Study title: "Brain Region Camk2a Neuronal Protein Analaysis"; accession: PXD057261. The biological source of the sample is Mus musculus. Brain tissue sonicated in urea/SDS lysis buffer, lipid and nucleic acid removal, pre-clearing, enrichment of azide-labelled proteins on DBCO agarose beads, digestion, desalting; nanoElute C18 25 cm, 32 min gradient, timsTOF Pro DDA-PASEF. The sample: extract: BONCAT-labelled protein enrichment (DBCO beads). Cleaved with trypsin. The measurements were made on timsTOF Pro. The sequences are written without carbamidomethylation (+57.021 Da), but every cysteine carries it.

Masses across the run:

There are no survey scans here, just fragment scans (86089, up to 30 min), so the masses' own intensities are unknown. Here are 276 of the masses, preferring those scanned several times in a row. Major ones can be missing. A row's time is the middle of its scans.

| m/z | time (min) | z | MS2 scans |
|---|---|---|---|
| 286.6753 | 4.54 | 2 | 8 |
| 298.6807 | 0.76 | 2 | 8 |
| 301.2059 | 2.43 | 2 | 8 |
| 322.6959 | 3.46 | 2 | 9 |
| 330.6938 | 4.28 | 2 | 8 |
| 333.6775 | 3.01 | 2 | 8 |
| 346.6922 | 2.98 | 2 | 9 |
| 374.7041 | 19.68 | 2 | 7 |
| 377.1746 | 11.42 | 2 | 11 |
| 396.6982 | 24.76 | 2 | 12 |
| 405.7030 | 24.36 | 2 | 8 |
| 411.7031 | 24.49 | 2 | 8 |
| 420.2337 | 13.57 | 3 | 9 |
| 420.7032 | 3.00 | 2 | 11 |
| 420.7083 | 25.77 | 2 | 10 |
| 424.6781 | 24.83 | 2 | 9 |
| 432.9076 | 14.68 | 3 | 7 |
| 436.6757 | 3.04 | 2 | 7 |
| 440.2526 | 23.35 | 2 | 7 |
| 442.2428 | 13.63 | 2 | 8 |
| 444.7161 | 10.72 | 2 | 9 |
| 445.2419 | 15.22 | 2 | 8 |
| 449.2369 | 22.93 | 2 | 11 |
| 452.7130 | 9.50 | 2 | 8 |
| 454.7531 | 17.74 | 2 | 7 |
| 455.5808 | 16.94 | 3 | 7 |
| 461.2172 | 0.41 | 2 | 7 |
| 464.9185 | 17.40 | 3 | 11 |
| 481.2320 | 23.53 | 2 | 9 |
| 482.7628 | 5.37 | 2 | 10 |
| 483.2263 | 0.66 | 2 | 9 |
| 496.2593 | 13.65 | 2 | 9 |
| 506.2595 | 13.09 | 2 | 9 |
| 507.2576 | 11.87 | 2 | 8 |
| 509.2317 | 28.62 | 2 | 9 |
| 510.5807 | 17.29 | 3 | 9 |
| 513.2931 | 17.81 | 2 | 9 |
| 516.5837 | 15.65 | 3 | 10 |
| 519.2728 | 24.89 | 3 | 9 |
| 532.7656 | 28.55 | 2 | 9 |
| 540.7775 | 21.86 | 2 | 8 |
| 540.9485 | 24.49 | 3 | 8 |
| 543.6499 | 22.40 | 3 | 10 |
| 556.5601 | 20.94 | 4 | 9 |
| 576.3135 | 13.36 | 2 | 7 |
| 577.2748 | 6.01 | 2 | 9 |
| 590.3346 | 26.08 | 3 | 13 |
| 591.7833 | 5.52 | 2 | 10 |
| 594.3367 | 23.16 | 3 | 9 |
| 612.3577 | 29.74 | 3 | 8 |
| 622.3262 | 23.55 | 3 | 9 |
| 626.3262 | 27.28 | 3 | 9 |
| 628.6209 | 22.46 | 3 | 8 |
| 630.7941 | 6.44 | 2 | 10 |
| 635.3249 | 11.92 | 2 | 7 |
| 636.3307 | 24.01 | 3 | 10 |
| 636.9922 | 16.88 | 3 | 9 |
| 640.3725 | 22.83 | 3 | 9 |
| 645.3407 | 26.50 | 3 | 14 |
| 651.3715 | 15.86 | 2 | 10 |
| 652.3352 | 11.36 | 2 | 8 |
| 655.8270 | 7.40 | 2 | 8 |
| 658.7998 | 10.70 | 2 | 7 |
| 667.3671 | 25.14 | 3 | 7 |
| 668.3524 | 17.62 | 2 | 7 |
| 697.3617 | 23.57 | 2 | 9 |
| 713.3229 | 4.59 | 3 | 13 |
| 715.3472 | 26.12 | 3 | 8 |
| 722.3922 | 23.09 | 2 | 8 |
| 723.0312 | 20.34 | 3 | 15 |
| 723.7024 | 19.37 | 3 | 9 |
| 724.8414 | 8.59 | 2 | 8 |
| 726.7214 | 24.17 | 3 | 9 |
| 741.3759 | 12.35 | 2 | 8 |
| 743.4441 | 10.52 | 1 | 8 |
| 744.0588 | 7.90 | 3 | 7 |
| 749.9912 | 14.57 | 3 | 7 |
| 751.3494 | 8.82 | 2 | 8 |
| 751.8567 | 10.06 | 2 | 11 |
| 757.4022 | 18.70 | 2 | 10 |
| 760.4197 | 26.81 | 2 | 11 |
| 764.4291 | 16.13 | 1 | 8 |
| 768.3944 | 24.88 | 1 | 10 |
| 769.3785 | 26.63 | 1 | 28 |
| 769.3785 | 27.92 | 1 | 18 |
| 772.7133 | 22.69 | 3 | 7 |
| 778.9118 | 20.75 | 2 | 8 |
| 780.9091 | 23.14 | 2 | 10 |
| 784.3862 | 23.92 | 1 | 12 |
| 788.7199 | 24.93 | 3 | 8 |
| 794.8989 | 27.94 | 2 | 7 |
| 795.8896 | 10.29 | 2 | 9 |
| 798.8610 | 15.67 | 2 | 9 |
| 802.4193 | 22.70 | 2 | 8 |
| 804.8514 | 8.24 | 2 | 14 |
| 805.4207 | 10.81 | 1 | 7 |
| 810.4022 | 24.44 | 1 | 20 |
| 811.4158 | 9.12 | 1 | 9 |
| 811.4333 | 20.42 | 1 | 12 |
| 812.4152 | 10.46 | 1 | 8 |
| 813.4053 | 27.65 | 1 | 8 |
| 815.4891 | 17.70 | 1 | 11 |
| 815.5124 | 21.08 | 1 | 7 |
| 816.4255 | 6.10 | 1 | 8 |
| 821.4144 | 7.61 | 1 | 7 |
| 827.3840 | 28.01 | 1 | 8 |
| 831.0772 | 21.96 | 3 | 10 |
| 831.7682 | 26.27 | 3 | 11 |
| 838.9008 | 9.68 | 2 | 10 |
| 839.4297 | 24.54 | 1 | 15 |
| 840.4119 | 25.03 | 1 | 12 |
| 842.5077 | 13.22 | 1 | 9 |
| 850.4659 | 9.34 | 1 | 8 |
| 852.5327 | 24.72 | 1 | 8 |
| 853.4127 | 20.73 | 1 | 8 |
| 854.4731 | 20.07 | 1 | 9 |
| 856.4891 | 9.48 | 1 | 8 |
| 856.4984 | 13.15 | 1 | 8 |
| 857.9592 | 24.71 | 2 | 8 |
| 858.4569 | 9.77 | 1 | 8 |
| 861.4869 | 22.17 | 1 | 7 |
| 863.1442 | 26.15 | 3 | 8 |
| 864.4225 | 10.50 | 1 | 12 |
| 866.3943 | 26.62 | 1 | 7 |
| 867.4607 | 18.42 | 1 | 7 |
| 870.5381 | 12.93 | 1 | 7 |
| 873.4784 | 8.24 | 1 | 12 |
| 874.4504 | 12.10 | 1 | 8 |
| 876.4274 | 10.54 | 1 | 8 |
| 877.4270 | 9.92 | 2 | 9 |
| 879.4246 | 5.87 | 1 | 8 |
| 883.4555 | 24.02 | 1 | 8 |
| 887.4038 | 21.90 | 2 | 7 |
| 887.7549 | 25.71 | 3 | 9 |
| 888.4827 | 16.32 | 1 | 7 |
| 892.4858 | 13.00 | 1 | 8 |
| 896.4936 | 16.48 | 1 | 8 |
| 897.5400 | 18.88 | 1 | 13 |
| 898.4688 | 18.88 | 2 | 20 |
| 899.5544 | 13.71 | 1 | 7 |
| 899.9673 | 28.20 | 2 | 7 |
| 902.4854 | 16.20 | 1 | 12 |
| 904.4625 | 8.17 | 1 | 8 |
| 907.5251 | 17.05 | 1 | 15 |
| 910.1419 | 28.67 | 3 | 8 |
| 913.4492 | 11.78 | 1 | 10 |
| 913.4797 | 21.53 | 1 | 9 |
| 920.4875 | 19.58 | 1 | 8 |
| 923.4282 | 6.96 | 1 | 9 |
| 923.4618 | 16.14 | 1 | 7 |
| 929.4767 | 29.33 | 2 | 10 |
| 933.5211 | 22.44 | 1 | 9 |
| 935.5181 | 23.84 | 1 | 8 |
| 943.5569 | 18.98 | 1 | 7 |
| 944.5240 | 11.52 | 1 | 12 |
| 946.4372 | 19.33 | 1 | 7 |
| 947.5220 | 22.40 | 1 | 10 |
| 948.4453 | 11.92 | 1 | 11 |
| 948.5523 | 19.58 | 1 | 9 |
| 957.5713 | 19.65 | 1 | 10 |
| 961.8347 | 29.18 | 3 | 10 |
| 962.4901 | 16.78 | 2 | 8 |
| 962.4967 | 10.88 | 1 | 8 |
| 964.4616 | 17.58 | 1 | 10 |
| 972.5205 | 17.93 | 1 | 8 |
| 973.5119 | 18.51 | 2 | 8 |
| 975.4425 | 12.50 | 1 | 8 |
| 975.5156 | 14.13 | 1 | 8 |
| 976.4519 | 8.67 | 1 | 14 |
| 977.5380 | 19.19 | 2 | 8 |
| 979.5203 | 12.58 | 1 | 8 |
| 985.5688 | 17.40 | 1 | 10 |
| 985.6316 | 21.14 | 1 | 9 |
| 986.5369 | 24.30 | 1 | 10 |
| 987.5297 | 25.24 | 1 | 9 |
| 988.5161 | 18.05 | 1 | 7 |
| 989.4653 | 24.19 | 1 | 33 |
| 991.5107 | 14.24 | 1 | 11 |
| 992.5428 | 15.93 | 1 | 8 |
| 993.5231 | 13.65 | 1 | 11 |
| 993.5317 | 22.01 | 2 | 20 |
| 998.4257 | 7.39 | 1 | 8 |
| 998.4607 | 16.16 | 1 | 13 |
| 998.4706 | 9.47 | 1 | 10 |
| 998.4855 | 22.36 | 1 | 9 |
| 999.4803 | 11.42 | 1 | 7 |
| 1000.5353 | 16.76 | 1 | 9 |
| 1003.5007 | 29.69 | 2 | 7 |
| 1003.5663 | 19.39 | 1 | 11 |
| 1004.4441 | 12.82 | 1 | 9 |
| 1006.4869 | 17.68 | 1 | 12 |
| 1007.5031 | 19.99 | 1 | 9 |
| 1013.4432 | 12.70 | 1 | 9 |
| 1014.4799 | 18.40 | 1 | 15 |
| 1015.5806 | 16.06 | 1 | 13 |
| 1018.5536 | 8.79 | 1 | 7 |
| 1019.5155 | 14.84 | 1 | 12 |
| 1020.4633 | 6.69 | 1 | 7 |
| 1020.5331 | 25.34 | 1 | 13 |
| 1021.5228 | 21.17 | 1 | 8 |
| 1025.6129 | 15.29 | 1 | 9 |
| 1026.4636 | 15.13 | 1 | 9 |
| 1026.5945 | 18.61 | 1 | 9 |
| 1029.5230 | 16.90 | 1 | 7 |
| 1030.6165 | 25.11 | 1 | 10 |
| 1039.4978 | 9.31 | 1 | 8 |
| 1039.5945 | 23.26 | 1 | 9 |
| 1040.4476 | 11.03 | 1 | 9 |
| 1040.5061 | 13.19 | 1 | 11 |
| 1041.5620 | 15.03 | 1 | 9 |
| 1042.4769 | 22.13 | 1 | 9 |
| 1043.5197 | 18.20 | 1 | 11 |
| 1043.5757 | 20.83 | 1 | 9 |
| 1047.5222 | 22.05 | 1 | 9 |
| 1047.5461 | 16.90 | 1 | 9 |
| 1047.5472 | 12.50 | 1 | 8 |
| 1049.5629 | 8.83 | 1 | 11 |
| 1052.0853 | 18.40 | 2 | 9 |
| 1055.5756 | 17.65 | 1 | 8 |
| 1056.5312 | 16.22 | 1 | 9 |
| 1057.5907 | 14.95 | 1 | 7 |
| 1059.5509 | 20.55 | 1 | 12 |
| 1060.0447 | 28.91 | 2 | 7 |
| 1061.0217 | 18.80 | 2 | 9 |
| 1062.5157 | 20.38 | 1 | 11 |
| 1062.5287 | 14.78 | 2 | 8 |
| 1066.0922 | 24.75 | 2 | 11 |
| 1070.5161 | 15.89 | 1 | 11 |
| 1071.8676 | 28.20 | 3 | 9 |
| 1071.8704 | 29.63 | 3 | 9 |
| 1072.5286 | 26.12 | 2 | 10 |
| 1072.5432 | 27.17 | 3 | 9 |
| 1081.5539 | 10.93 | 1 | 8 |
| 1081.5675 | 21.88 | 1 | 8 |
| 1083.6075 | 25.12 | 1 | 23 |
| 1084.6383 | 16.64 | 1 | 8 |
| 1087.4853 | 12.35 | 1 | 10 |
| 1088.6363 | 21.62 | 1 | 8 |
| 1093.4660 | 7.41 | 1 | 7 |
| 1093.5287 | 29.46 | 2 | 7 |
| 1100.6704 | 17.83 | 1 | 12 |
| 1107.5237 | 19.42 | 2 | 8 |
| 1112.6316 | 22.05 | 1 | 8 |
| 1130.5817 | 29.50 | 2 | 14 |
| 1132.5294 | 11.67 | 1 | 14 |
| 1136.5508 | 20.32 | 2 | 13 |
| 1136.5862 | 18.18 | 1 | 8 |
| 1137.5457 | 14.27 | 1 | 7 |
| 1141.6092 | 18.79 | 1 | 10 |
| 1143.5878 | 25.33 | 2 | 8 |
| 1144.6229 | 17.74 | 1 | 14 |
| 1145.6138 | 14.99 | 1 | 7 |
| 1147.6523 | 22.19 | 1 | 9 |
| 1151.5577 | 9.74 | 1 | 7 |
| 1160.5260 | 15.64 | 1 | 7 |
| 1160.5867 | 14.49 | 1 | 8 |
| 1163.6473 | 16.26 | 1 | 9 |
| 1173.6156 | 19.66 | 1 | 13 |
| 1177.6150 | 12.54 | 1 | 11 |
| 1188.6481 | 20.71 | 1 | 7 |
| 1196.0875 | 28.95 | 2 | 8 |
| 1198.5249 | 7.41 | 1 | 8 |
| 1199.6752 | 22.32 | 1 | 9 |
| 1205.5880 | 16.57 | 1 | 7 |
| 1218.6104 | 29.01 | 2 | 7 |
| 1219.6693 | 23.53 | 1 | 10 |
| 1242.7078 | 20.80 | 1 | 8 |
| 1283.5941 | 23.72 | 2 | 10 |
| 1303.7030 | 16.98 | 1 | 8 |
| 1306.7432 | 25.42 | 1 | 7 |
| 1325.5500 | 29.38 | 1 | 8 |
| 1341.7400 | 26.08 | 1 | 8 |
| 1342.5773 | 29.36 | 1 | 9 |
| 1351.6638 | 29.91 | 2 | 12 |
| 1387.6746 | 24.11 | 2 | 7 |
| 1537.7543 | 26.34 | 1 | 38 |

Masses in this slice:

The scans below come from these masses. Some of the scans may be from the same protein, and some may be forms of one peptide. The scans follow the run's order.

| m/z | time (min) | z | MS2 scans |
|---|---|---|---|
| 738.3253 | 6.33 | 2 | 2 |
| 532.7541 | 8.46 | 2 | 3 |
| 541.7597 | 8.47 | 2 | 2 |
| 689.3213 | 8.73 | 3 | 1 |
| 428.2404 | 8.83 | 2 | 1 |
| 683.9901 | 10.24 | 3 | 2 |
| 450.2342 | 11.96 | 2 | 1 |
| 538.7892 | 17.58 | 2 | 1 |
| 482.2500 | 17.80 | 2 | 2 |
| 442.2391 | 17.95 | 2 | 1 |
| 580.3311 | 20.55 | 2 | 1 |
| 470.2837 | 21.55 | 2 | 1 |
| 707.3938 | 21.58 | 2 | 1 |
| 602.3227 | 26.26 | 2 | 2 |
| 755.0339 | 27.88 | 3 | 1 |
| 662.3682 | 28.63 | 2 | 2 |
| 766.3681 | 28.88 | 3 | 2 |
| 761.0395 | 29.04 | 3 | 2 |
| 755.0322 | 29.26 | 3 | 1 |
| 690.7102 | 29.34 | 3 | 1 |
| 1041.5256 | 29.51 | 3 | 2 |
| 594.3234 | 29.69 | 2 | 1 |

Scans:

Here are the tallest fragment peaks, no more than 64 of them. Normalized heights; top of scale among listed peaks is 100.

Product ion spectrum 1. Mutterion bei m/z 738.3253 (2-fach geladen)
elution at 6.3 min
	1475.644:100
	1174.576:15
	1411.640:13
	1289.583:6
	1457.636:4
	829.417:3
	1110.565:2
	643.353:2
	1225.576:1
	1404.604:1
Fragment ions: 643.353 -> y6 | 829.417 -> y8 | 1289.583 -> y12 | 1404.604 -> y13 | 1225.576 -> y12-CH4SO | 1475.644 -> precursor
ID: ADDPTM[+15.9949]GEGPDKAR
Confidence in the match: probable
Alternative assignments: nothing close

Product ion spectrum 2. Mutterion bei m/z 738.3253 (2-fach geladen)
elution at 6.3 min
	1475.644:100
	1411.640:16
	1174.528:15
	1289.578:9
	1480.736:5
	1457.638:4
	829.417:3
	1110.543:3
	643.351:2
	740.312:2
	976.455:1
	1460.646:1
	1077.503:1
The same precursor as scan 1 and at about the same time. The peaks in common include that scan's y6, y8 and y12.
Fragment ions: 643.351 -> y6 | 829.417 -> y8 | 976.455 -> y9 | 1077.503 -> y10 | 1289.578 -> y12 | 1475.644 -> precursor
ID: ADDPTM[+15.9949]GEGPDKAR
Confidence in the match: probable
Alternative assignments: nothing close

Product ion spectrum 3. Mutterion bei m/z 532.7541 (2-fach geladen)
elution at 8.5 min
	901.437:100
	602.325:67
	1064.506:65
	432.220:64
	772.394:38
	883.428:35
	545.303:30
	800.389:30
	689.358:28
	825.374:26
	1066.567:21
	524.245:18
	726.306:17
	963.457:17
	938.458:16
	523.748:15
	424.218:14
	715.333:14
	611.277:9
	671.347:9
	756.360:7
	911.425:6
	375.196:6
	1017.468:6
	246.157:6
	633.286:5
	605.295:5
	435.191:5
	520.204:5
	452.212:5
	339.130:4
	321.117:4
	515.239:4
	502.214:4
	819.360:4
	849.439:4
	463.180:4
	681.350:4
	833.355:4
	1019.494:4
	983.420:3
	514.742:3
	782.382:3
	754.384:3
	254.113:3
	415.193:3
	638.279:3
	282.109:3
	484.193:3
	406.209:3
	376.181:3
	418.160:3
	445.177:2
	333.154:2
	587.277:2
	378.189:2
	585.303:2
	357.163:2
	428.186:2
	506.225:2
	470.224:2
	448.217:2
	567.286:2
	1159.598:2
Fragment ions: 246.157 -> y2 | 375.196 -> y3 | 432.220 -> y4 | 545.303 -> y5 | 602.325 -> y6 | 689.358 -> y7 | 772.394 -> y8 | 901.437 -> y9 | 463.180 -> b4 | 520.204 -> b5 | 633.286 -> b6 | 415.193 -> y4-NH3 | 585.303 -> y6-NH3 | 671.347 -> y7-H2O | 754.384 -> y8-H2O | 378.189 -> y8-NH3++ | 883.428 -> y9-H2O | 605.295 -> a6 | 523.748 -> precursor-H2O++ | 524.245 -> precursor-NH3++ | 1064.506 -> precursor
ID: YET[-18.0106]SGIGEAR
Confidence in the match: probable
Alternative assignments: nothing close

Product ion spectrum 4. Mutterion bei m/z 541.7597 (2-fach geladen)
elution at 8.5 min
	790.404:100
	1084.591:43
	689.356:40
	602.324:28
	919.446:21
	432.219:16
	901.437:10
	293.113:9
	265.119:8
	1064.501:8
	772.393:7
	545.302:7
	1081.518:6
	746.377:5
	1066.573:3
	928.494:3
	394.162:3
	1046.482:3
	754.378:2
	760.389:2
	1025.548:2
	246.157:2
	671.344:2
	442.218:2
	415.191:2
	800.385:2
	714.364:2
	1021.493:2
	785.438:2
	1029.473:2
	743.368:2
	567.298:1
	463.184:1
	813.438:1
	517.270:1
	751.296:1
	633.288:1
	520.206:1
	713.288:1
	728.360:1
Relative to scan 3, this peptide measures about 18.01 Da heavier. Shared peaks include scan 3's y2, y4, y5, y6 and y7. Moved by the same mass: that scan's y8 to 790.404, y9 to 919.446.
Fragment ions: 246.157 -> y2 | 432.219 -> y4 | 545.302 -> y5 | 602.324 -> y6 | 689.356 -> y7 | 790.404 -> y8 | 919.446 -> y9 | 293.113 -> b2 | 394.162 -> b3 | 415.191 -> y4-NH3 | 671.344 -> y7-H2O | 772.393 -> y8-H2O | 901.437 -> y9-H2O | 463.184 -> b4-H2O | 520.206 -> b5-H2O | 633.288 -> b6-H2O | 265.119 -> a2
ID: YETSGIGEAR
Confidence in the match: secure
Alternative assignments: nothing close

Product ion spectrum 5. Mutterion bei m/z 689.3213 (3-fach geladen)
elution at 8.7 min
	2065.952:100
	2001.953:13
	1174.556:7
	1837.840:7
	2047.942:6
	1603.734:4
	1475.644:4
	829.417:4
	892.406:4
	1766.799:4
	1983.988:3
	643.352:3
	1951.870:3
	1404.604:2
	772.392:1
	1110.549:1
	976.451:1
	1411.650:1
Against scan 1, this peptide measures about 590.31 Da heavier. Shared peaks include scan 1's y6, y8 and y13.
Fragment ions: 643.352 -> y6 | 772.392 -> y7 | 829.417 -> y8 | 976.451 -> y9 | 1174.556 -> y11 | 1404.604 -> y13 | 1475.644 -> y14 | 1603.734 -> y15 | 1766.799 -> y16 | 1837.840 -> y17 | 892.406 -> b8 | 1110.549 -> y11-CH4SO | 1411.650 -> y14-CH4SO | 2065.952 -> precursor
ID: LDAYKADDPTM[+15.9949]GEGPDKAR
Confidence in the match: secure
Alternative assignments: nothing close

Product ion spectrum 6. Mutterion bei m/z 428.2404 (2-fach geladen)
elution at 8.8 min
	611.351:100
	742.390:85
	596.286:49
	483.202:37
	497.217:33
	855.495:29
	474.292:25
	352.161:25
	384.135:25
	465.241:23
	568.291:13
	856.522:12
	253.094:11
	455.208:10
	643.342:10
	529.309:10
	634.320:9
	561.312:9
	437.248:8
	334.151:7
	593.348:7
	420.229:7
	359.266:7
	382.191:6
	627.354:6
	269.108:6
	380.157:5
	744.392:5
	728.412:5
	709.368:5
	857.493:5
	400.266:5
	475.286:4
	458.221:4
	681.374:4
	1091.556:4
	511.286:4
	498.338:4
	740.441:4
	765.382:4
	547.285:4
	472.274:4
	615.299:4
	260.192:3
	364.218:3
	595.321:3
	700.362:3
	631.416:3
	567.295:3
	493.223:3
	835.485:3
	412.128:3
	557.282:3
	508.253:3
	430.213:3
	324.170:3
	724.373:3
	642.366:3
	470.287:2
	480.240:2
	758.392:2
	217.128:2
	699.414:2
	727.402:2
Fragment ions: 359.266 -> y3 | 474.292 -> y4 | 611.351 -> y5 | 742.390 -> y6 | 382.191 -> b3 | 497.217 -> b4 | 596.286 -> b5 | 709.368 -> b6 | 568.291 -> a5 | 681.374 -> a6 | 253.094 -> int HD | 269.108 -> int MH | 352.161 -> int HDV | 384.135 -> int MHD | 483.202 -> int MHDV
ID: IMHDVIK
Confidence in the match: secure
Alternative assignments: nothing close

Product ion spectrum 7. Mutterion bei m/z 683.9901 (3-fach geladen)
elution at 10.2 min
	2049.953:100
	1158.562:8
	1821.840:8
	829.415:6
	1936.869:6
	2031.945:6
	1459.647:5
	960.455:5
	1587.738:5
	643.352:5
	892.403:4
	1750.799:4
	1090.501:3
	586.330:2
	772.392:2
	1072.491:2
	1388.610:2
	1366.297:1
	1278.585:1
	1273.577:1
Against scan 5, this peptide measures about 15.99 Da lighter. Shared peaks include that scan's b8, y6, y7 and y8. Shifted by that mass: that scan's y9 to 960.455, y11 to 1158.562, y13 to 1388.610, y14 to 1459.647, y15 to 1587.738.
Fragment ions: 586.330 -> y5 | 643.352 -> y6 | 772.392 -> y7 | 829.415 -> y8 | 960.455 -> y9 | 1158.562 -> y11 | 1273.577 -> y12 | 1388.610 -> y13 | 1459.647 -> y14 | 1587.738 -> y15 | 1750.799 -> y16 | 1821.840 -> y17 | 1936.869 -> y18 | 892.403 -> b8 | 1090.501 -> b10 | 1072.491 -> b10-H2O | 2049.953 -> precursor
ID: LDAYKADDPTMGEGPDKAR
Confidence in the match: secure
Alternative assignments: nothing close

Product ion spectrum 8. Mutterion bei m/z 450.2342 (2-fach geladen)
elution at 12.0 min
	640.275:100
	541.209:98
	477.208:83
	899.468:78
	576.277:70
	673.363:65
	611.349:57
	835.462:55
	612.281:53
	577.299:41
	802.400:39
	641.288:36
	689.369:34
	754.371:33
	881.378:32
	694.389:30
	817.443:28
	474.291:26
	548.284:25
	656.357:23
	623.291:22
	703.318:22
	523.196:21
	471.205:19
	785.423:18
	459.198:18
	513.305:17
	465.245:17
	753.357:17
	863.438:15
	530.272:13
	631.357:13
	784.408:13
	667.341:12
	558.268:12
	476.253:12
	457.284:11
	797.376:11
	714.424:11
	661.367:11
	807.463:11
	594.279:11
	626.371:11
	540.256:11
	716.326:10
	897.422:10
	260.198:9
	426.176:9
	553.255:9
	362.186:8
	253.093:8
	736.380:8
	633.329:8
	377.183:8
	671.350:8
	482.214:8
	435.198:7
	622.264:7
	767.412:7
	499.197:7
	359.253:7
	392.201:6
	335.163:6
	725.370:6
Compared with scan 6, the neutral mass is about 43.99 Da heavier. Shared peaks include scan 6's y4 and y5. Shifted by that mass: scan 6's b3 to 426.176, b4 to 541.209, b5 to 640.275, b6 to 753.357.
Fragment ions: 260.198 -> y2 | 474.291 -> y4 | 611.349 -> y5 | 426.176 -> b3 | 541.209 -> b4 | 640.275 -> b5 | 753.357 -> b6 | 377.183 -> b6++ | 694.389 -> y6-CH4SO | 477.208 -> b4-CH4SO | 523.196 -> b4-H2O | 576.277 -> b5-CH4SO | 622.264 -> b5-H2O | 612.281 -> a5 | 899.468 -> precursor | 465.245 -> int HDVI | 499.197 -> int M[+15.9949]HDV
ID: [+27.9949]-IM[+15.9949]HDVIK
Confidence in the match: uncertain
Alternative assignments: nothing close

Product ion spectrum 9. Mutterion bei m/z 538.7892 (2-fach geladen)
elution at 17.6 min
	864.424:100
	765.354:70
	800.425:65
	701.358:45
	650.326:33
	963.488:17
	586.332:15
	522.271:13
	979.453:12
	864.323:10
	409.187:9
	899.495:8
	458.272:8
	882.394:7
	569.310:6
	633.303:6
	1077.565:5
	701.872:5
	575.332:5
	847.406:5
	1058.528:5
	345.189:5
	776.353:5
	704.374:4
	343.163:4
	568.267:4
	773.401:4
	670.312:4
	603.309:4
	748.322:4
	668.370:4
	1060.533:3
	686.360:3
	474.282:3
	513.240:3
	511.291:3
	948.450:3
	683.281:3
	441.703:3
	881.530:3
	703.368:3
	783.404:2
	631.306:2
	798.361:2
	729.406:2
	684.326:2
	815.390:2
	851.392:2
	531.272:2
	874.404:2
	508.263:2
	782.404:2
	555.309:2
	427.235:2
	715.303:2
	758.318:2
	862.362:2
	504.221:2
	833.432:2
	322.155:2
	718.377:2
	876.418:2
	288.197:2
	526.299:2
Fragment ions: 322.155 -> y2 | 409.187 -> y3 | 522.271 -> y4 | 650.326 -> y5 | 765.354 -> y6 | 864.424 -> y7 | 963.488 -> y8 | 555.309 -> b5 | 345.189 -> y3-CH4SO | 458.272 -> y4-CH4SO | 586.332 -> y5-CH4SO | 633.303 -> y5-NH3 | 701.358 -> y6-CH4SO | 748.322 -> y6-NH3 | 800.425 -> y7-CH4SO | 847.406 -> y7-NH3 | 899.495 -> y8-CH4SO | 343.163 -> int VDQ
ID: LVVDQLSM[+15.9949]R
Confidence in the match: secure
Alternative assignments: nothing close

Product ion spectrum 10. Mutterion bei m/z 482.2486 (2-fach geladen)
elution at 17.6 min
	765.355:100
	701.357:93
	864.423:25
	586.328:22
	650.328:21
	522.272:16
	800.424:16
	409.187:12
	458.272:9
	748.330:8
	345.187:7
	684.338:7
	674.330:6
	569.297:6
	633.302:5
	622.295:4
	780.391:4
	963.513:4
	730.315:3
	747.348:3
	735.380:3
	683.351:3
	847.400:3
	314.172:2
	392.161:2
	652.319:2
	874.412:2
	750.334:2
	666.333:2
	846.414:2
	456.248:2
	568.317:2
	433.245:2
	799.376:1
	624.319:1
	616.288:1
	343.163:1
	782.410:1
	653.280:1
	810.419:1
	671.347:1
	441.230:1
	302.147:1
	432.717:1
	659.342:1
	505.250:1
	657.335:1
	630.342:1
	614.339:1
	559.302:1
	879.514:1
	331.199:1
Compared with scan 9, the neutral mass is about 113.08 Da lighter. Shared peaks include scan 9's y3, y4, y5, y6 and y7.
Fragment ions: 409.187 -> y3 | 522.272 -> y4 | 650.328 -> y5 | 765.355 -> y6 | 864.423 -> y7 | 432.717 -> y7++ | 314.172 -> b3 | 345.187 -> y3-CH4SO | 392.161 -> y3-NH3 | 458.272 -> y4-CH4SO | 505.250 -> y4-NH3 | 586.328 -> y5-CH4SO | 633.302 -> y5-NH3 | 701.357 -> y6-CH4SO | 747.348 -> y6-H2O | 748.330 -> y6-NH3 | 800.424 -> y7-CH4SO | 846.414 -> y7-H2O | 847.400 -> y7-NH3 | 343.163 -> int VDQ | 456.248 -> int VDQL
ID: VVDQLSM[+15.9949]R
Confidence in the match: secure
Alternative assignments: nothing close

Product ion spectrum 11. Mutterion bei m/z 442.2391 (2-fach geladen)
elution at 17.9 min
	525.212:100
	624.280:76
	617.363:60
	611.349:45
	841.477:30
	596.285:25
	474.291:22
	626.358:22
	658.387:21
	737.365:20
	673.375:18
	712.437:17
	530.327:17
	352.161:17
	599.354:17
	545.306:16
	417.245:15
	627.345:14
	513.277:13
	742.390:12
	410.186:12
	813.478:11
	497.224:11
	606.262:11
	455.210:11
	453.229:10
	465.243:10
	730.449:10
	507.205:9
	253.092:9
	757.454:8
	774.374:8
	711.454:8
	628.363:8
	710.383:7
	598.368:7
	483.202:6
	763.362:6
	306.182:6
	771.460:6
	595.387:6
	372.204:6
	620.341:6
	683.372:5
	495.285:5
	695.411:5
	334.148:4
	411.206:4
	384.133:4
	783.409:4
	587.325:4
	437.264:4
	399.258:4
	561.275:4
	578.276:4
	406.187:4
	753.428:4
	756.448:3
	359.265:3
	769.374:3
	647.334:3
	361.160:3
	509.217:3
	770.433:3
Compared with scan 6, this peptide measures about 28.00 Da heavier. Recurring here: scan 6's y3, y4, y5 and y6. Moved by the same mass: scan 6's b3 to 410.186, b4 to 525.212, b5 to 624.280, b6 to 737.365.
Fragment ions: 359.265 -> y3 | 474.291 -> y4 | 611.349 -> y5 | 306.182 -> y5++ | 742.390 -> y6 | 410.186 -> b3 | 525.212 -> b4 | 624.280 -> b5 | 737.365 -> b6 | 507.205 -> b4-H2O | 596.285 -> a5 | 352.161 -> int HDV | 384.133 -> int MHD | 465.243 -> int HDVI | 483.202 -> int MHDV
ID: [+27.9949]-IMHDVIK
Confidence in the match: probable
Alternative assignments: nothing close

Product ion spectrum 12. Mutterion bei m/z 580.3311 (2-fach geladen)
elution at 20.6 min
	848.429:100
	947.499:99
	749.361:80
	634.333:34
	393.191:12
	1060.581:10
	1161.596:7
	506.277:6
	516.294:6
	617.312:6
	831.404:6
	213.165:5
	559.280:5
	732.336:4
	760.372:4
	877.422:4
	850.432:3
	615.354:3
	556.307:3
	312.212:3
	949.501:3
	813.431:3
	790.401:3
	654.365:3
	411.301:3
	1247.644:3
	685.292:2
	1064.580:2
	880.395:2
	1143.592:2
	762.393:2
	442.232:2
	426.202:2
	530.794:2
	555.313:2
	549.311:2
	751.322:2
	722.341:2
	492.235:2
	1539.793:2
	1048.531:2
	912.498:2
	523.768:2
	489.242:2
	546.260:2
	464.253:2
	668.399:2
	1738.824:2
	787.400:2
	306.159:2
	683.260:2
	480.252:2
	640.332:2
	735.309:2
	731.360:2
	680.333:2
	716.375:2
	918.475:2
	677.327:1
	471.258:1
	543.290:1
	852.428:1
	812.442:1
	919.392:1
Fragment ions: 306.159 -> y2 | 393.191 -> y3 | 506.277 -> y4 | 634.333 -> y5 | 749.361 -> y6 | 848.429 -> y7 | 947.499 -> y8 | 1060.581 -> y9 | 530.794 -> y9++ | 411.301 -> b4 | 617.312 -> y5-NH3 | 732.336 -> y6-NH3 | 831.404 -> y7-NH3 | 442.232 -> int VVDQ
ID: VLVVDQLSMR
Confidence in the match: secure
Alternative assignments: nothing close

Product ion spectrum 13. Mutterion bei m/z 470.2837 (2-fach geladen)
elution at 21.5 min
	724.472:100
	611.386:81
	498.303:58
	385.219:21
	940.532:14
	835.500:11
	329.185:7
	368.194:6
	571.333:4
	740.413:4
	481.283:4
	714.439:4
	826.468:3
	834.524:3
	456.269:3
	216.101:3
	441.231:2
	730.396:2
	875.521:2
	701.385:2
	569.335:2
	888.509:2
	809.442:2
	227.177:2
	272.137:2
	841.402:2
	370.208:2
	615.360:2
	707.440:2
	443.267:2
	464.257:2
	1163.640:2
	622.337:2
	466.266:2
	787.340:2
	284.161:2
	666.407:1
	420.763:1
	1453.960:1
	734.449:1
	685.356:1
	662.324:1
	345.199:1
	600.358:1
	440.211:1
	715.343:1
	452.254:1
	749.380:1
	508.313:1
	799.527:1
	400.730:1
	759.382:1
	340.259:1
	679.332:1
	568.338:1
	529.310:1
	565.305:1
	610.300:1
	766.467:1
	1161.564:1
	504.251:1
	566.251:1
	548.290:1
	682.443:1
Fragment ions: 272.137 -> y2 | 385.219 -> y3 | 498.303 -> y4 | 611.386 -> y5 | 724.472 -> y6 | 216.101 -> b2 | 329.185 -> b3 | 368.194 -> y3-NH3 | 481.283 -> y4-NH3 | 707.440 -> y6-NH3 | 834.524 -> y7-H2O | 835.500 -> y7-NH3 | 227.177 -> int LL | 340.259 -> int LLI
ID: SQLLILD[-18.0106]R
Confidence in the match: probable
Alternative assignments: nothing close

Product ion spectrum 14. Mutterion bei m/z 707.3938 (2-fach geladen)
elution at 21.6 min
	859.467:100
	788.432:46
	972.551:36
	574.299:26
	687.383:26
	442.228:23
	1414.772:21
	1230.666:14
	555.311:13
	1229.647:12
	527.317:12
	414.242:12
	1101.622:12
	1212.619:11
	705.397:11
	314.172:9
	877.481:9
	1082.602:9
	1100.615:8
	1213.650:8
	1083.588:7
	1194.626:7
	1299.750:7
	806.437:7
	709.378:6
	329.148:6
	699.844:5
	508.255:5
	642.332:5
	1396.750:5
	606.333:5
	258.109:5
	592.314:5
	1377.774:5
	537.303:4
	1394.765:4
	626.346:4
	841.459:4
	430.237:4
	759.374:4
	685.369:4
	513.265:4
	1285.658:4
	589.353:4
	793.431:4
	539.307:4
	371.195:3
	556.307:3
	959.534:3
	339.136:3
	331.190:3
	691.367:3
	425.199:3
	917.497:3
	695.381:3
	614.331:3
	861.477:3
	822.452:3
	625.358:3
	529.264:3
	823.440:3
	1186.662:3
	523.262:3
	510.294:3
Fragment ions: 574.299 -> y5 | 687.383 -> y6 | 788.432 -> y7 | 859.467 -> y8 | 430.237 -> y8++ | 972.551 -> y9 | 1100.615 -> y10 | 1229.647 -> y11 | 314.172 -> b3 | 442.228 -> b4 | 555.311 -> b5 | 626.346 -> b6 | 841.459 -> y8-H2O | 1082.602 -> y10-H2O | 1083.588 -> y10-NH3 | 1212.619 -> y11-NH3 | 642.332 -> y12-NH3++ | 425.199 -> b4-NH3 | 537.303 -> b5-H2O | 709.378 -> b7-H2O | 527.317 -> a5 | 258.109 -> int EQ
ID: LAEQIATLCAT[-18.0106]LK
Confidence in the match: uncertain
Alternative assignments: LAEQIAT[-18.0106]LCATLK - outside chance

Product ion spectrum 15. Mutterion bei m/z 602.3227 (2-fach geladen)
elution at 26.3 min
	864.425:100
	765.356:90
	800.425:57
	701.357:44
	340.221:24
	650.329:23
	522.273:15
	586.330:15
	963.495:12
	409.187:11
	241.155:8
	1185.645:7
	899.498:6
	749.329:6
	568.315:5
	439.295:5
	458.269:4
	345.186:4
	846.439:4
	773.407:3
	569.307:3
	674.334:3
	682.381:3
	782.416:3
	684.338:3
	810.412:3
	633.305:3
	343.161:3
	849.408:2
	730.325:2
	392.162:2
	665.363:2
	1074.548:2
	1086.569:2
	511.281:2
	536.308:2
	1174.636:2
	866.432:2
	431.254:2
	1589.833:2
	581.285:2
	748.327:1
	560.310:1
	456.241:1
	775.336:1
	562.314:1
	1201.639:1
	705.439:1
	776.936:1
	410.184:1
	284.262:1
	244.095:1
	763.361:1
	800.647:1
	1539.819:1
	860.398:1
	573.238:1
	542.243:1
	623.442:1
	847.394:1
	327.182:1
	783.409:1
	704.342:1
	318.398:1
Compared with scan 9, the neutral mass is about 127.07 Da heavier. The peaks in common include scan 9's y3, y4, y5, y6, y7 and y8. Moved by the same mass: scan 9's b5 to 682.381 (b6 here).
Fragment ions: 409.187 -> y3 | 522.273 -> y4 | 650.329 -> y5 | 765.356 -> y6 | 864.425 -> y7 | 963.495 -> y8 | 241.155 -> b2 | 340.221 -> b3 | 439.295 -> b4 | 682.381 -> b6 | 345.186 -> y3-CH4SO | 392.162 -> y3-NH3 | 586.330 -> y5-CH4SO | 633.305 -> y5-NH3 | 701.357 -> y6-CH4SO | 748.327 -> y6-NH3 | 800.425 -> y7-CH4SO | 847.394 -> y7-NH3 | 899.498 -> y8-CH4SO | 536.308 -> b5-H2O | 244.095 -> int DQ | 343.161 -> int VDQ
ID: [+27.9949]-VLVVDQLSM[+15.9949]R
Confidence in the match: probable
Alternative assignments: nothing close

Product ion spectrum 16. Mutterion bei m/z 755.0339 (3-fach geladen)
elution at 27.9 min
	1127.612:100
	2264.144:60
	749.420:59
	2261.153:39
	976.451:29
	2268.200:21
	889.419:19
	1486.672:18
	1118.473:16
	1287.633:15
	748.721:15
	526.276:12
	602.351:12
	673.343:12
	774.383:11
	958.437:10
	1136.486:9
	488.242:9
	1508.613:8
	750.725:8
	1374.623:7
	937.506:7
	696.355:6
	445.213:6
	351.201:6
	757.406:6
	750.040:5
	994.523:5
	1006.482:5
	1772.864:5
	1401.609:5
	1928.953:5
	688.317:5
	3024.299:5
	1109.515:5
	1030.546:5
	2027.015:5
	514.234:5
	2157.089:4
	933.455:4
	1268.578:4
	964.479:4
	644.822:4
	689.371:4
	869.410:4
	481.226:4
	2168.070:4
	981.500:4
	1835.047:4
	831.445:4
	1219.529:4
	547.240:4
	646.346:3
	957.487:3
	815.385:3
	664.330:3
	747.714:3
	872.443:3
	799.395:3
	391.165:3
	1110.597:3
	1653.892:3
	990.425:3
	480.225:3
Fragment ions: 602.351 -> y5 | 749.420 -> y6 | 1030.546 -> y9 | 1127.612 -> y10 | 1287.633 -> y11 | 869.410 -> y15++ | 526.276 -> b5 | 673.343 -> b6 | 774.383 -> b7 | 889.419 -> b8 | 445.213 -> b8++ | 976.451 -> b9 | 1136.486 -> b10 | 1401.609 -> b13 | 1110.597 -> y10-NH3 | 958.437 -> b9-H2O | 1118.473 -> b10-H2O
ID: AAHVFFTDSCPD[-18.0106]ALFNELVK
Confidence in the match: probable
Alternative assignments: nothing close

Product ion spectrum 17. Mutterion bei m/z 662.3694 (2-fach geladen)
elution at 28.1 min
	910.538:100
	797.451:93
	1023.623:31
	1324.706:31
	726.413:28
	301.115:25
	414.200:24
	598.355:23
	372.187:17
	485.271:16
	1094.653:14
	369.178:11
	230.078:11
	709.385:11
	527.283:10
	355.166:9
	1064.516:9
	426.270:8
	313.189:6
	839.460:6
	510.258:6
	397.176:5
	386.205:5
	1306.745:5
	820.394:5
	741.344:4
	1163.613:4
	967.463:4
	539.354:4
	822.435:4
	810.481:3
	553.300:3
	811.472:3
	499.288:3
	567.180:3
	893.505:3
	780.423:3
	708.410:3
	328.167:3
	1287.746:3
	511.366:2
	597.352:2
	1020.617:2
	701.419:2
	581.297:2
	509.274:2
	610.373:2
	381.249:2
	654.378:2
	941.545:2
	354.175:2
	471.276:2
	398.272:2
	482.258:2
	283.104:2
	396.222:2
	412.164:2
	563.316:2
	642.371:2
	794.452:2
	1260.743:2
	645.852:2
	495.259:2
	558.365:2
Fragment ions: 372.187 -> y3 | 485.271 -> y4 | 598.355 -> y5 | 726.413 -> y6 | 797.451 -> y7 | 910.538 -> y8 | 1023.623 -> y9 | 1094.653 -> y10 | 230.078 -> b2 | 301.115 -> b3 | 414.200 -> b4 | 527.283 -> b5 | 839.460 -> b8 | 354.175 -> y3-H2O | 355.166 -> y3-NH3 | 708.410 -> y6-H2O | 709.385 -> y6-NH3 | 780.423 -> y7-NH3 | 893.505 -> y8-NH3 | 283.104 -> b3-H2O | 397.176 -> b4-NH3 | 509.274 -> b5-H2O | 510.258 -> b5-NH3 | 581.297 -> b6-NH3 | 822.435 -> b8-NH3 | 386.205 -> a4 | 499.288 -> a5 | 811.472 -> a8 | 313.189 -> int LAQ | 426.270 -> int LLAQ
ID: DNALLAQLIQD[-18.0106]K
Confidence in the match: probable
Alternative assignments: nothing close

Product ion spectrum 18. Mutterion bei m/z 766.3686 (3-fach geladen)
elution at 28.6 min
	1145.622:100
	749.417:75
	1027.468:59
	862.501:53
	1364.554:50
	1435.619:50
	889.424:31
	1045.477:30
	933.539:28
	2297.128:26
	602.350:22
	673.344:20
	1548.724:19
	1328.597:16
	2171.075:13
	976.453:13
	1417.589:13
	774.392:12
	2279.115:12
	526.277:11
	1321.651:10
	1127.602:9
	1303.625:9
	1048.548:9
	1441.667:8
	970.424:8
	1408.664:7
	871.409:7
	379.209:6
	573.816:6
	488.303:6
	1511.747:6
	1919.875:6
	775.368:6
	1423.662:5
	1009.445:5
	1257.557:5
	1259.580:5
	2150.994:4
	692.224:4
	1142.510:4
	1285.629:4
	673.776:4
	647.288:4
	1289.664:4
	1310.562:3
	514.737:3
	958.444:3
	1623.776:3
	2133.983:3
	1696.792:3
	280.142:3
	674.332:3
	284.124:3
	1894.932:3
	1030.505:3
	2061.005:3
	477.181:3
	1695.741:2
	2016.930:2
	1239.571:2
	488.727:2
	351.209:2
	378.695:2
Against scan 16, this peptide measures about 34.00 Da heavier. Shared peaks include that scan's b5, b6, b7, b8, b9, y5 and y6. Shifted by that mass: scan 16's y11 to 1321.651.
Fragment ions: 488.303 -> y4 | 602.350 -> y5 | 749.417 -> y6 | 862.501 -> y7 | 933.539 -> y8 | 1321.651 -> y11 | 1408.664 -> y12 | 280.142 -> b3 | 379.209 -> b4 | 526.277 -> b5 | 673.344 -> b6 | 774.392 -> b7 | 889.424 -> b8 | 976.453 -> b9 | 488.727 -> b9++ | 1364.554 -> b12 | 1695.741 -> b15 | 2150.994 -> b19 | 1303.625 -> y11-H2O | 378.695 -> b7-H2O++ | 871.409 -> b8-H2O | 958.444 -> b9-H2O | 673.776 -> b12-H2O++ | 1417.589 -> b13-H2O | 2133.983 -> b19-NH3
ID: AAHVFFTDSCP[+15.9949]DALFNELVK
Confidence in the match: favoured
Alternative assignments: nothing close

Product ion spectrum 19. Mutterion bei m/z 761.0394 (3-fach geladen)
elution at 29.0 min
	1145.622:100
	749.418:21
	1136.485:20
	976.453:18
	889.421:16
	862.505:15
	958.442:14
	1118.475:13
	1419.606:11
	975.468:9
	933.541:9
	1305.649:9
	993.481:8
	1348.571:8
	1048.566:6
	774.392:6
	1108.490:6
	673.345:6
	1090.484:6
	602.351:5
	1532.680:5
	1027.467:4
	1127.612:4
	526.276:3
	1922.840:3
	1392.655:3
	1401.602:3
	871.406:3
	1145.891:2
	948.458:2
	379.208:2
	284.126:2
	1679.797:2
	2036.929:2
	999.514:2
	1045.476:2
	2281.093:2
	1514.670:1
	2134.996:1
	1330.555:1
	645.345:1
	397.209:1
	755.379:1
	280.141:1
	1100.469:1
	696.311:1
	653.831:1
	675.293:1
Against scan 16, this peptide measures about 18.02 Da heavier. Shared peaks include scan 16's b5, b6, b7, b8, b9, b10, y5 and y6. Moved by the same mass: scan 16's b13 to 1419.606, y9 to 1048.566, y10 to 1145.622, y11 to 1305.649.
Fragment ions: 602.351 -> y5 | 749.418 -> y6 | 862.505 -> y7 | 933.541 -> y8 | 1048.566 -> y9 | 1145.622 -> y10 | 1305.649 -> y11 | 280.141 -> b3 | 379.208 -> b4 | 526.276 -> b5 | 673.345 -> b6 | 774.392 -> b7 | 889.421 -> b8 | 976.453 -> b9 | 1136.485 -> b10 | 1348.571 -> b12 | 1419.606 -> b13 | 1532.680 -> b14 | 1922.840 -> b17 | 2134.996 -> b19 | 1127.612 -> y10-H2O | 871.406 -> b8-H2O | 958.442 -> b9-H2O | 1118.475 -> b10-H2O | 1330.555 -> b12-H2O | 1401.602 -> b13-H2O | 1514.670 -> b14-H2O | 948.458 -> a9 | 1108.490 -> a10 | 2281.093 -> precursor | 284.126 -> int PDA | 397.209 -> int PDAL
ID: AAHVFFTDSCPDALFNELVK
Confidence in the match: secure
Alternative assignments: nothing close

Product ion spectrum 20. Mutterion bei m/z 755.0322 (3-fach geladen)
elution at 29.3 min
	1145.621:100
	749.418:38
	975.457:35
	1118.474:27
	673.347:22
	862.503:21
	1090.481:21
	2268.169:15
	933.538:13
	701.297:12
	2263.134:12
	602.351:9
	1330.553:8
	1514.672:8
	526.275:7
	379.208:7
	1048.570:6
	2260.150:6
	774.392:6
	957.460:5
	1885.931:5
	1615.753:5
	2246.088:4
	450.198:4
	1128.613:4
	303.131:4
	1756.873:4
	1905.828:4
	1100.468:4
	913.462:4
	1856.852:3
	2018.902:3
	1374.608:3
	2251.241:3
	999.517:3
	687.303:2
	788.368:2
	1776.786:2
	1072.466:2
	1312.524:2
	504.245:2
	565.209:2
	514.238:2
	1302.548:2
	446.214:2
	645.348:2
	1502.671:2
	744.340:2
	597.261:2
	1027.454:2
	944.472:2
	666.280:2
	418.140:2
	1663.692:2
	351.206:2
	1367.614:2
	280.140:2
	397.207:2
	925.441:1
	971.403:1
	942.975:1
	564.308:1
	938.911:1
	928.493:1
The same precursor as scan 16. A modification may sit on another residue here, which would move the fragments between the two sites. Recurring here: scan 16's b5, b6, b7, y5 and y6.
Fragment ions: 602.351 -> y5 | 749.418 -> y6 | 862.503 -> y7 | 933.538 -> y8 | 1048.570 -> y9 | 1145.621 -> y10 | 280.140 -> b3 | 379.208 -> b4 | 526.275 -> b5 | 673.347 -> b6 | 774.392 -> b7 | 1118.474 -> b10 | 1330.553 -> b12 | 701.297 -> b13++ | 1514.672 -> b14 | 564.308 -> y10-H2O++ | 1100.468 -> b10-H2O | 645.348 -> a6 | 1090.481 -> a10 | 1302.548 -> a12 | 397.207 -> int PDAL | 504.245 -> int LFNE
ID: AAHVFFTD[-18.0106]SCPDALFNELVK
Confidence in the match: uncertain
Alternative assignments: AAHVFFTDS[-18.0106]CPDALFNELVK - outside chance

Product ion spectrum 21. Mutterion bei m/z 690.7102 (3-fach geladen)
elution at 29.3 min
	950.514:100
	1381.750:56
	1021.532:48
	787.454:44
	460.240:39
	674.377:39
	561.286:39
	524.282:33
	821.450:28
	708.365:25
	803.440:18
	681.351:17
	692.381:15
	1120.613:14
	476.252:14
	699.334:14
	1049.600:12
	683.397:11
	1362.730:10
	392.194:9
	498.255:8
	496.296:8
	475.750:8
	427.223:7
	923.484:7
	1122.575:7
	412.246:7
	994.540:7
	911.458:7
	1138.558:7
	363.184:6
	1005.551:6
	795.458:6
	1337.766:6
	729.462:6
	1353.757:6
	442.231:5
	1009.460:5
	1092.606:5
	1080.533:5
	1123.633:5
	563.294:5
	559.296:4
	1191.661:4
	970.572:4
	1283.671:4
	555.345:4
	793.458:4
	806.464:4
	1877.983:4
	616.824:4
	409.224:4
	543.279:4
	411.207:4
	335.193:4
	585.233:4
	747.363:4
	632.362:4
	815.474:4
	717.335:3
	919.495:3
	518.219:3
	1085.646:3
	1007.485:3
Fragment ions: 363.184 -> y3 | 460.240 -> y4 | 561.286 -> y5 | 674.377 -> y6 | 787.454 -> y7 | 950.514 -> y8 | 1049.600 -> y9 | 1362.730 -> y12 | 524.282 -> b4 | 708.365 -> b6 | 821.450 -> b7 | 475.750 -> b8++ | 1021.532 -> b9 | 1120.613 -> b10 | 1283.671 -> b11 | 442.231 -> y4-H2O | 543.279 -> y5-H2O | 616.824 -> y11-NH3++ | 803.440 -> b7-H2O | 793.458 -> a7 | 1092.606 -> a10 | 498.255 -> int PSLEA
ID: [+27.9949]-REPLPSLEAVYLITPSEK
Confidence in the match: favoured
Alternative assignments: nothing close

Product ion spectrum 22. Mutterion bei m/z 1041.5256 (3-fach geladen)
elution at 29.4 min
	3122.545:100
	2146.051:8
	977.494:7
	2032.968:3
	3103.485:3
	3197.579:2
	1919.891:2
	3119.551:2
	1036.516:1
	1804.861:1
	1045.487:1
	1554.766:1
Fragment ions: 977.494 -> y8 | 1554.766 -> b14 | 1804.861 -> b16 | 1919.891 -> b17 | 2032.968 -> b18 | 2146.051 -> b19 | 3122.545 -> precursor
ID: PSSPVLHELTFQAM[+15.9949]SYDLLPIENDVYK
Confidence in the match: uncertain
Alternative assignments: PSSPVLH[+15.9949]ELTFQAMSYDLLPIENDVYK - outside chance; P[+15.9949]SSPVLHELTFQAMSYDLLPIENDVYK - outside chance; PSSP[+15.9949]VLHELTFQAMSYDLLPIENDVYK - outside chance

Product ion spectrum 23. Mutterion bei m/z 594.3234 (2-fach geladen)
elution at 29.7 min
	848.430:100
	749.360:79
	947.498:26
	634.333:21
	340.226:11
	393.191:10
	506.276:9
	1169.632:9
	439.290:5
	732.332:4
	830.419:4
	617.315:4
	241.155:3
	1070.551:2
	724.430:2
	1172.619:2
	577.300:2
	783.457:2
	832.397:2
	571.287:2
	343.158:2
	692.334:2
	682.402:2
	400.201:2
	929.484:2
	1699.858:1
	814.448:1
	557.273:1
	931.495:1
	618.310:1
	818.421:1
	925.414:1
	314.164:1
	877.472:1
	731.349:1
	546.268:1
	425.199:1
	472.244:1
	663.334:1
Relative to scan 15, the neutral mass is about 16.00 Da lighter. Shared peaks include that scan's b2, b3 and b4. Moved by the same mass: that scan's y3 to 393.191, y4 to 506.276, y5 to 634.333, y6 to 749.360, y7 to 848.430.
Fragment ions: 393.191 -> y3 | 506.276 -> y4 | 634.333 -> y5 | 749.360 -> y6 | 848.430 -> y7 | 947.498 -> y8 | 241.155 -> b2 | 340.226 -> b3 | 439.290 -> b4 | 731.349 -> y6-H2O | 732.332 -> y6-NH3 | 830.419 -> y7-H2O | 929.484 -> y8-H2O
ID: [+27.9949]-VLVVDQLSMR
Confidence in the match: probable
Alternative assignments: nothing close

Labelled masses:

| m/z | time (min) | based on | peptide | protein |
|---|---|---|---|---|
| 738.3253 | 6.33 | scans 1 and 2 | ADDPTM[+15.9949]GEGPDKAR | Stxbp1 |
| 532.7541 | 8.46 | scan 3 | YET[-18.0106]SGIGEAR | Stxbp1 |
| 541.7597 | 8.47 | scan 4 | YETSGIGEAR | Stxbp1 |
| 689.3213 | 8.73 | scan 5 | LDAYKADDPTM[+15.9949]GEGPDKAR | Stxbp1 |
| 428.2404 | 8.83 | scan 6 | IMHDVIK | Stxbp1 |
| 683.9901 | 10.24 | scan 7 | LDAYKADDPTMGEGPDKAR | Stxbp1 |
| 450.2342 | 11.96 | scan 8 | [+27.9949]-IM[+15.9949]HDVIK (uncertain) | Stxbp1, if the peptide is right |
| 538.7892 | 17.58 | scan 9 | LVVDQLSM[+15.9949]R | Stxbp1 |
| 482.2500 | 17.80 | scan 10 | VVDQLSM[+15.9949]R | Stxbp1 |
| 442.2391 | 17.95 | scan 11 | [+27.9949]-IMHDVIK | Stxbp1 |
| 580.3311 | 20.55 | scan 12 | VLVVDQLSMR | Stxbp1 |
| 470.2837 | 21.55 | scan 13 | SQLLILD[-18.0106]R | Stxbp1 (or a close relative) |
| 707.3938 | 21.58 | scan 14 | LAEQIATLCAT[-18.0106]LK (site uncertain) | Stxbp1 |
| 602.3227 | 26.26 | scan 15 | [+27.9949]-VLVVDQLSM[+15.9949]R | Stxbp1 |
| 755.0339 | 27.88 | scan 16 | AAHVFFTDSCPD[-18.0106]ALFNELVK | Stxbp1 |
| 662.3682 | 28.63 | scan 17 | DNALLAQLIQD[-18.0106]K | Stxbp1 |
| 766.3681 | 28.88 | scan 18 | AAHVFFTDSCP[+15.9949]DALFNELVK (uncertain) | Stxbp1, if the peptide is right |
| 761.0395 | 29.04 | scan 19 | AAHVFFTDSCPDALFNELVK | Stxbp1 |
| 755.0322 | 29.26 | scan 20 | AAHVFFTD[-18.0106]SCPDALFNELVK (site uncertain) | Stxbp1 |
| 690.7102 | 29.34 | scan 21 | [+27.9949]-REPLPSLEAVYLITPSEK (uncertain) | Stxbp1, if the peptide is right |
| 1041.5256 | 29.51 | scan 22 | PSSPVLHELTFQAM[+15.9949]SYDLLPIENDVYK (only a guess) | Stxbp1, if the peptide is right |
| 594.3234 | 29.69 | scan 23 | [+27.9949]-VLVVDQLSMR | Stxbp1 |

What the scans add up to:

- Scans 1, 2, 3, 4, 5, 6, 7, 9, 10, 11, 12, 13, 14, 15, 16, 17, 19, 20 and 23: 11 peptides of Syntaxin-binding protein 1 (Stxbp1, O08599). These scans cover residues 14-20, 30-39, 101-120, 172-184, 197-235 and 266-275 of its 594 residues. 1 of the peptides could also come from a close relative. Scans 8, 18, 21 and 22 may belong here too.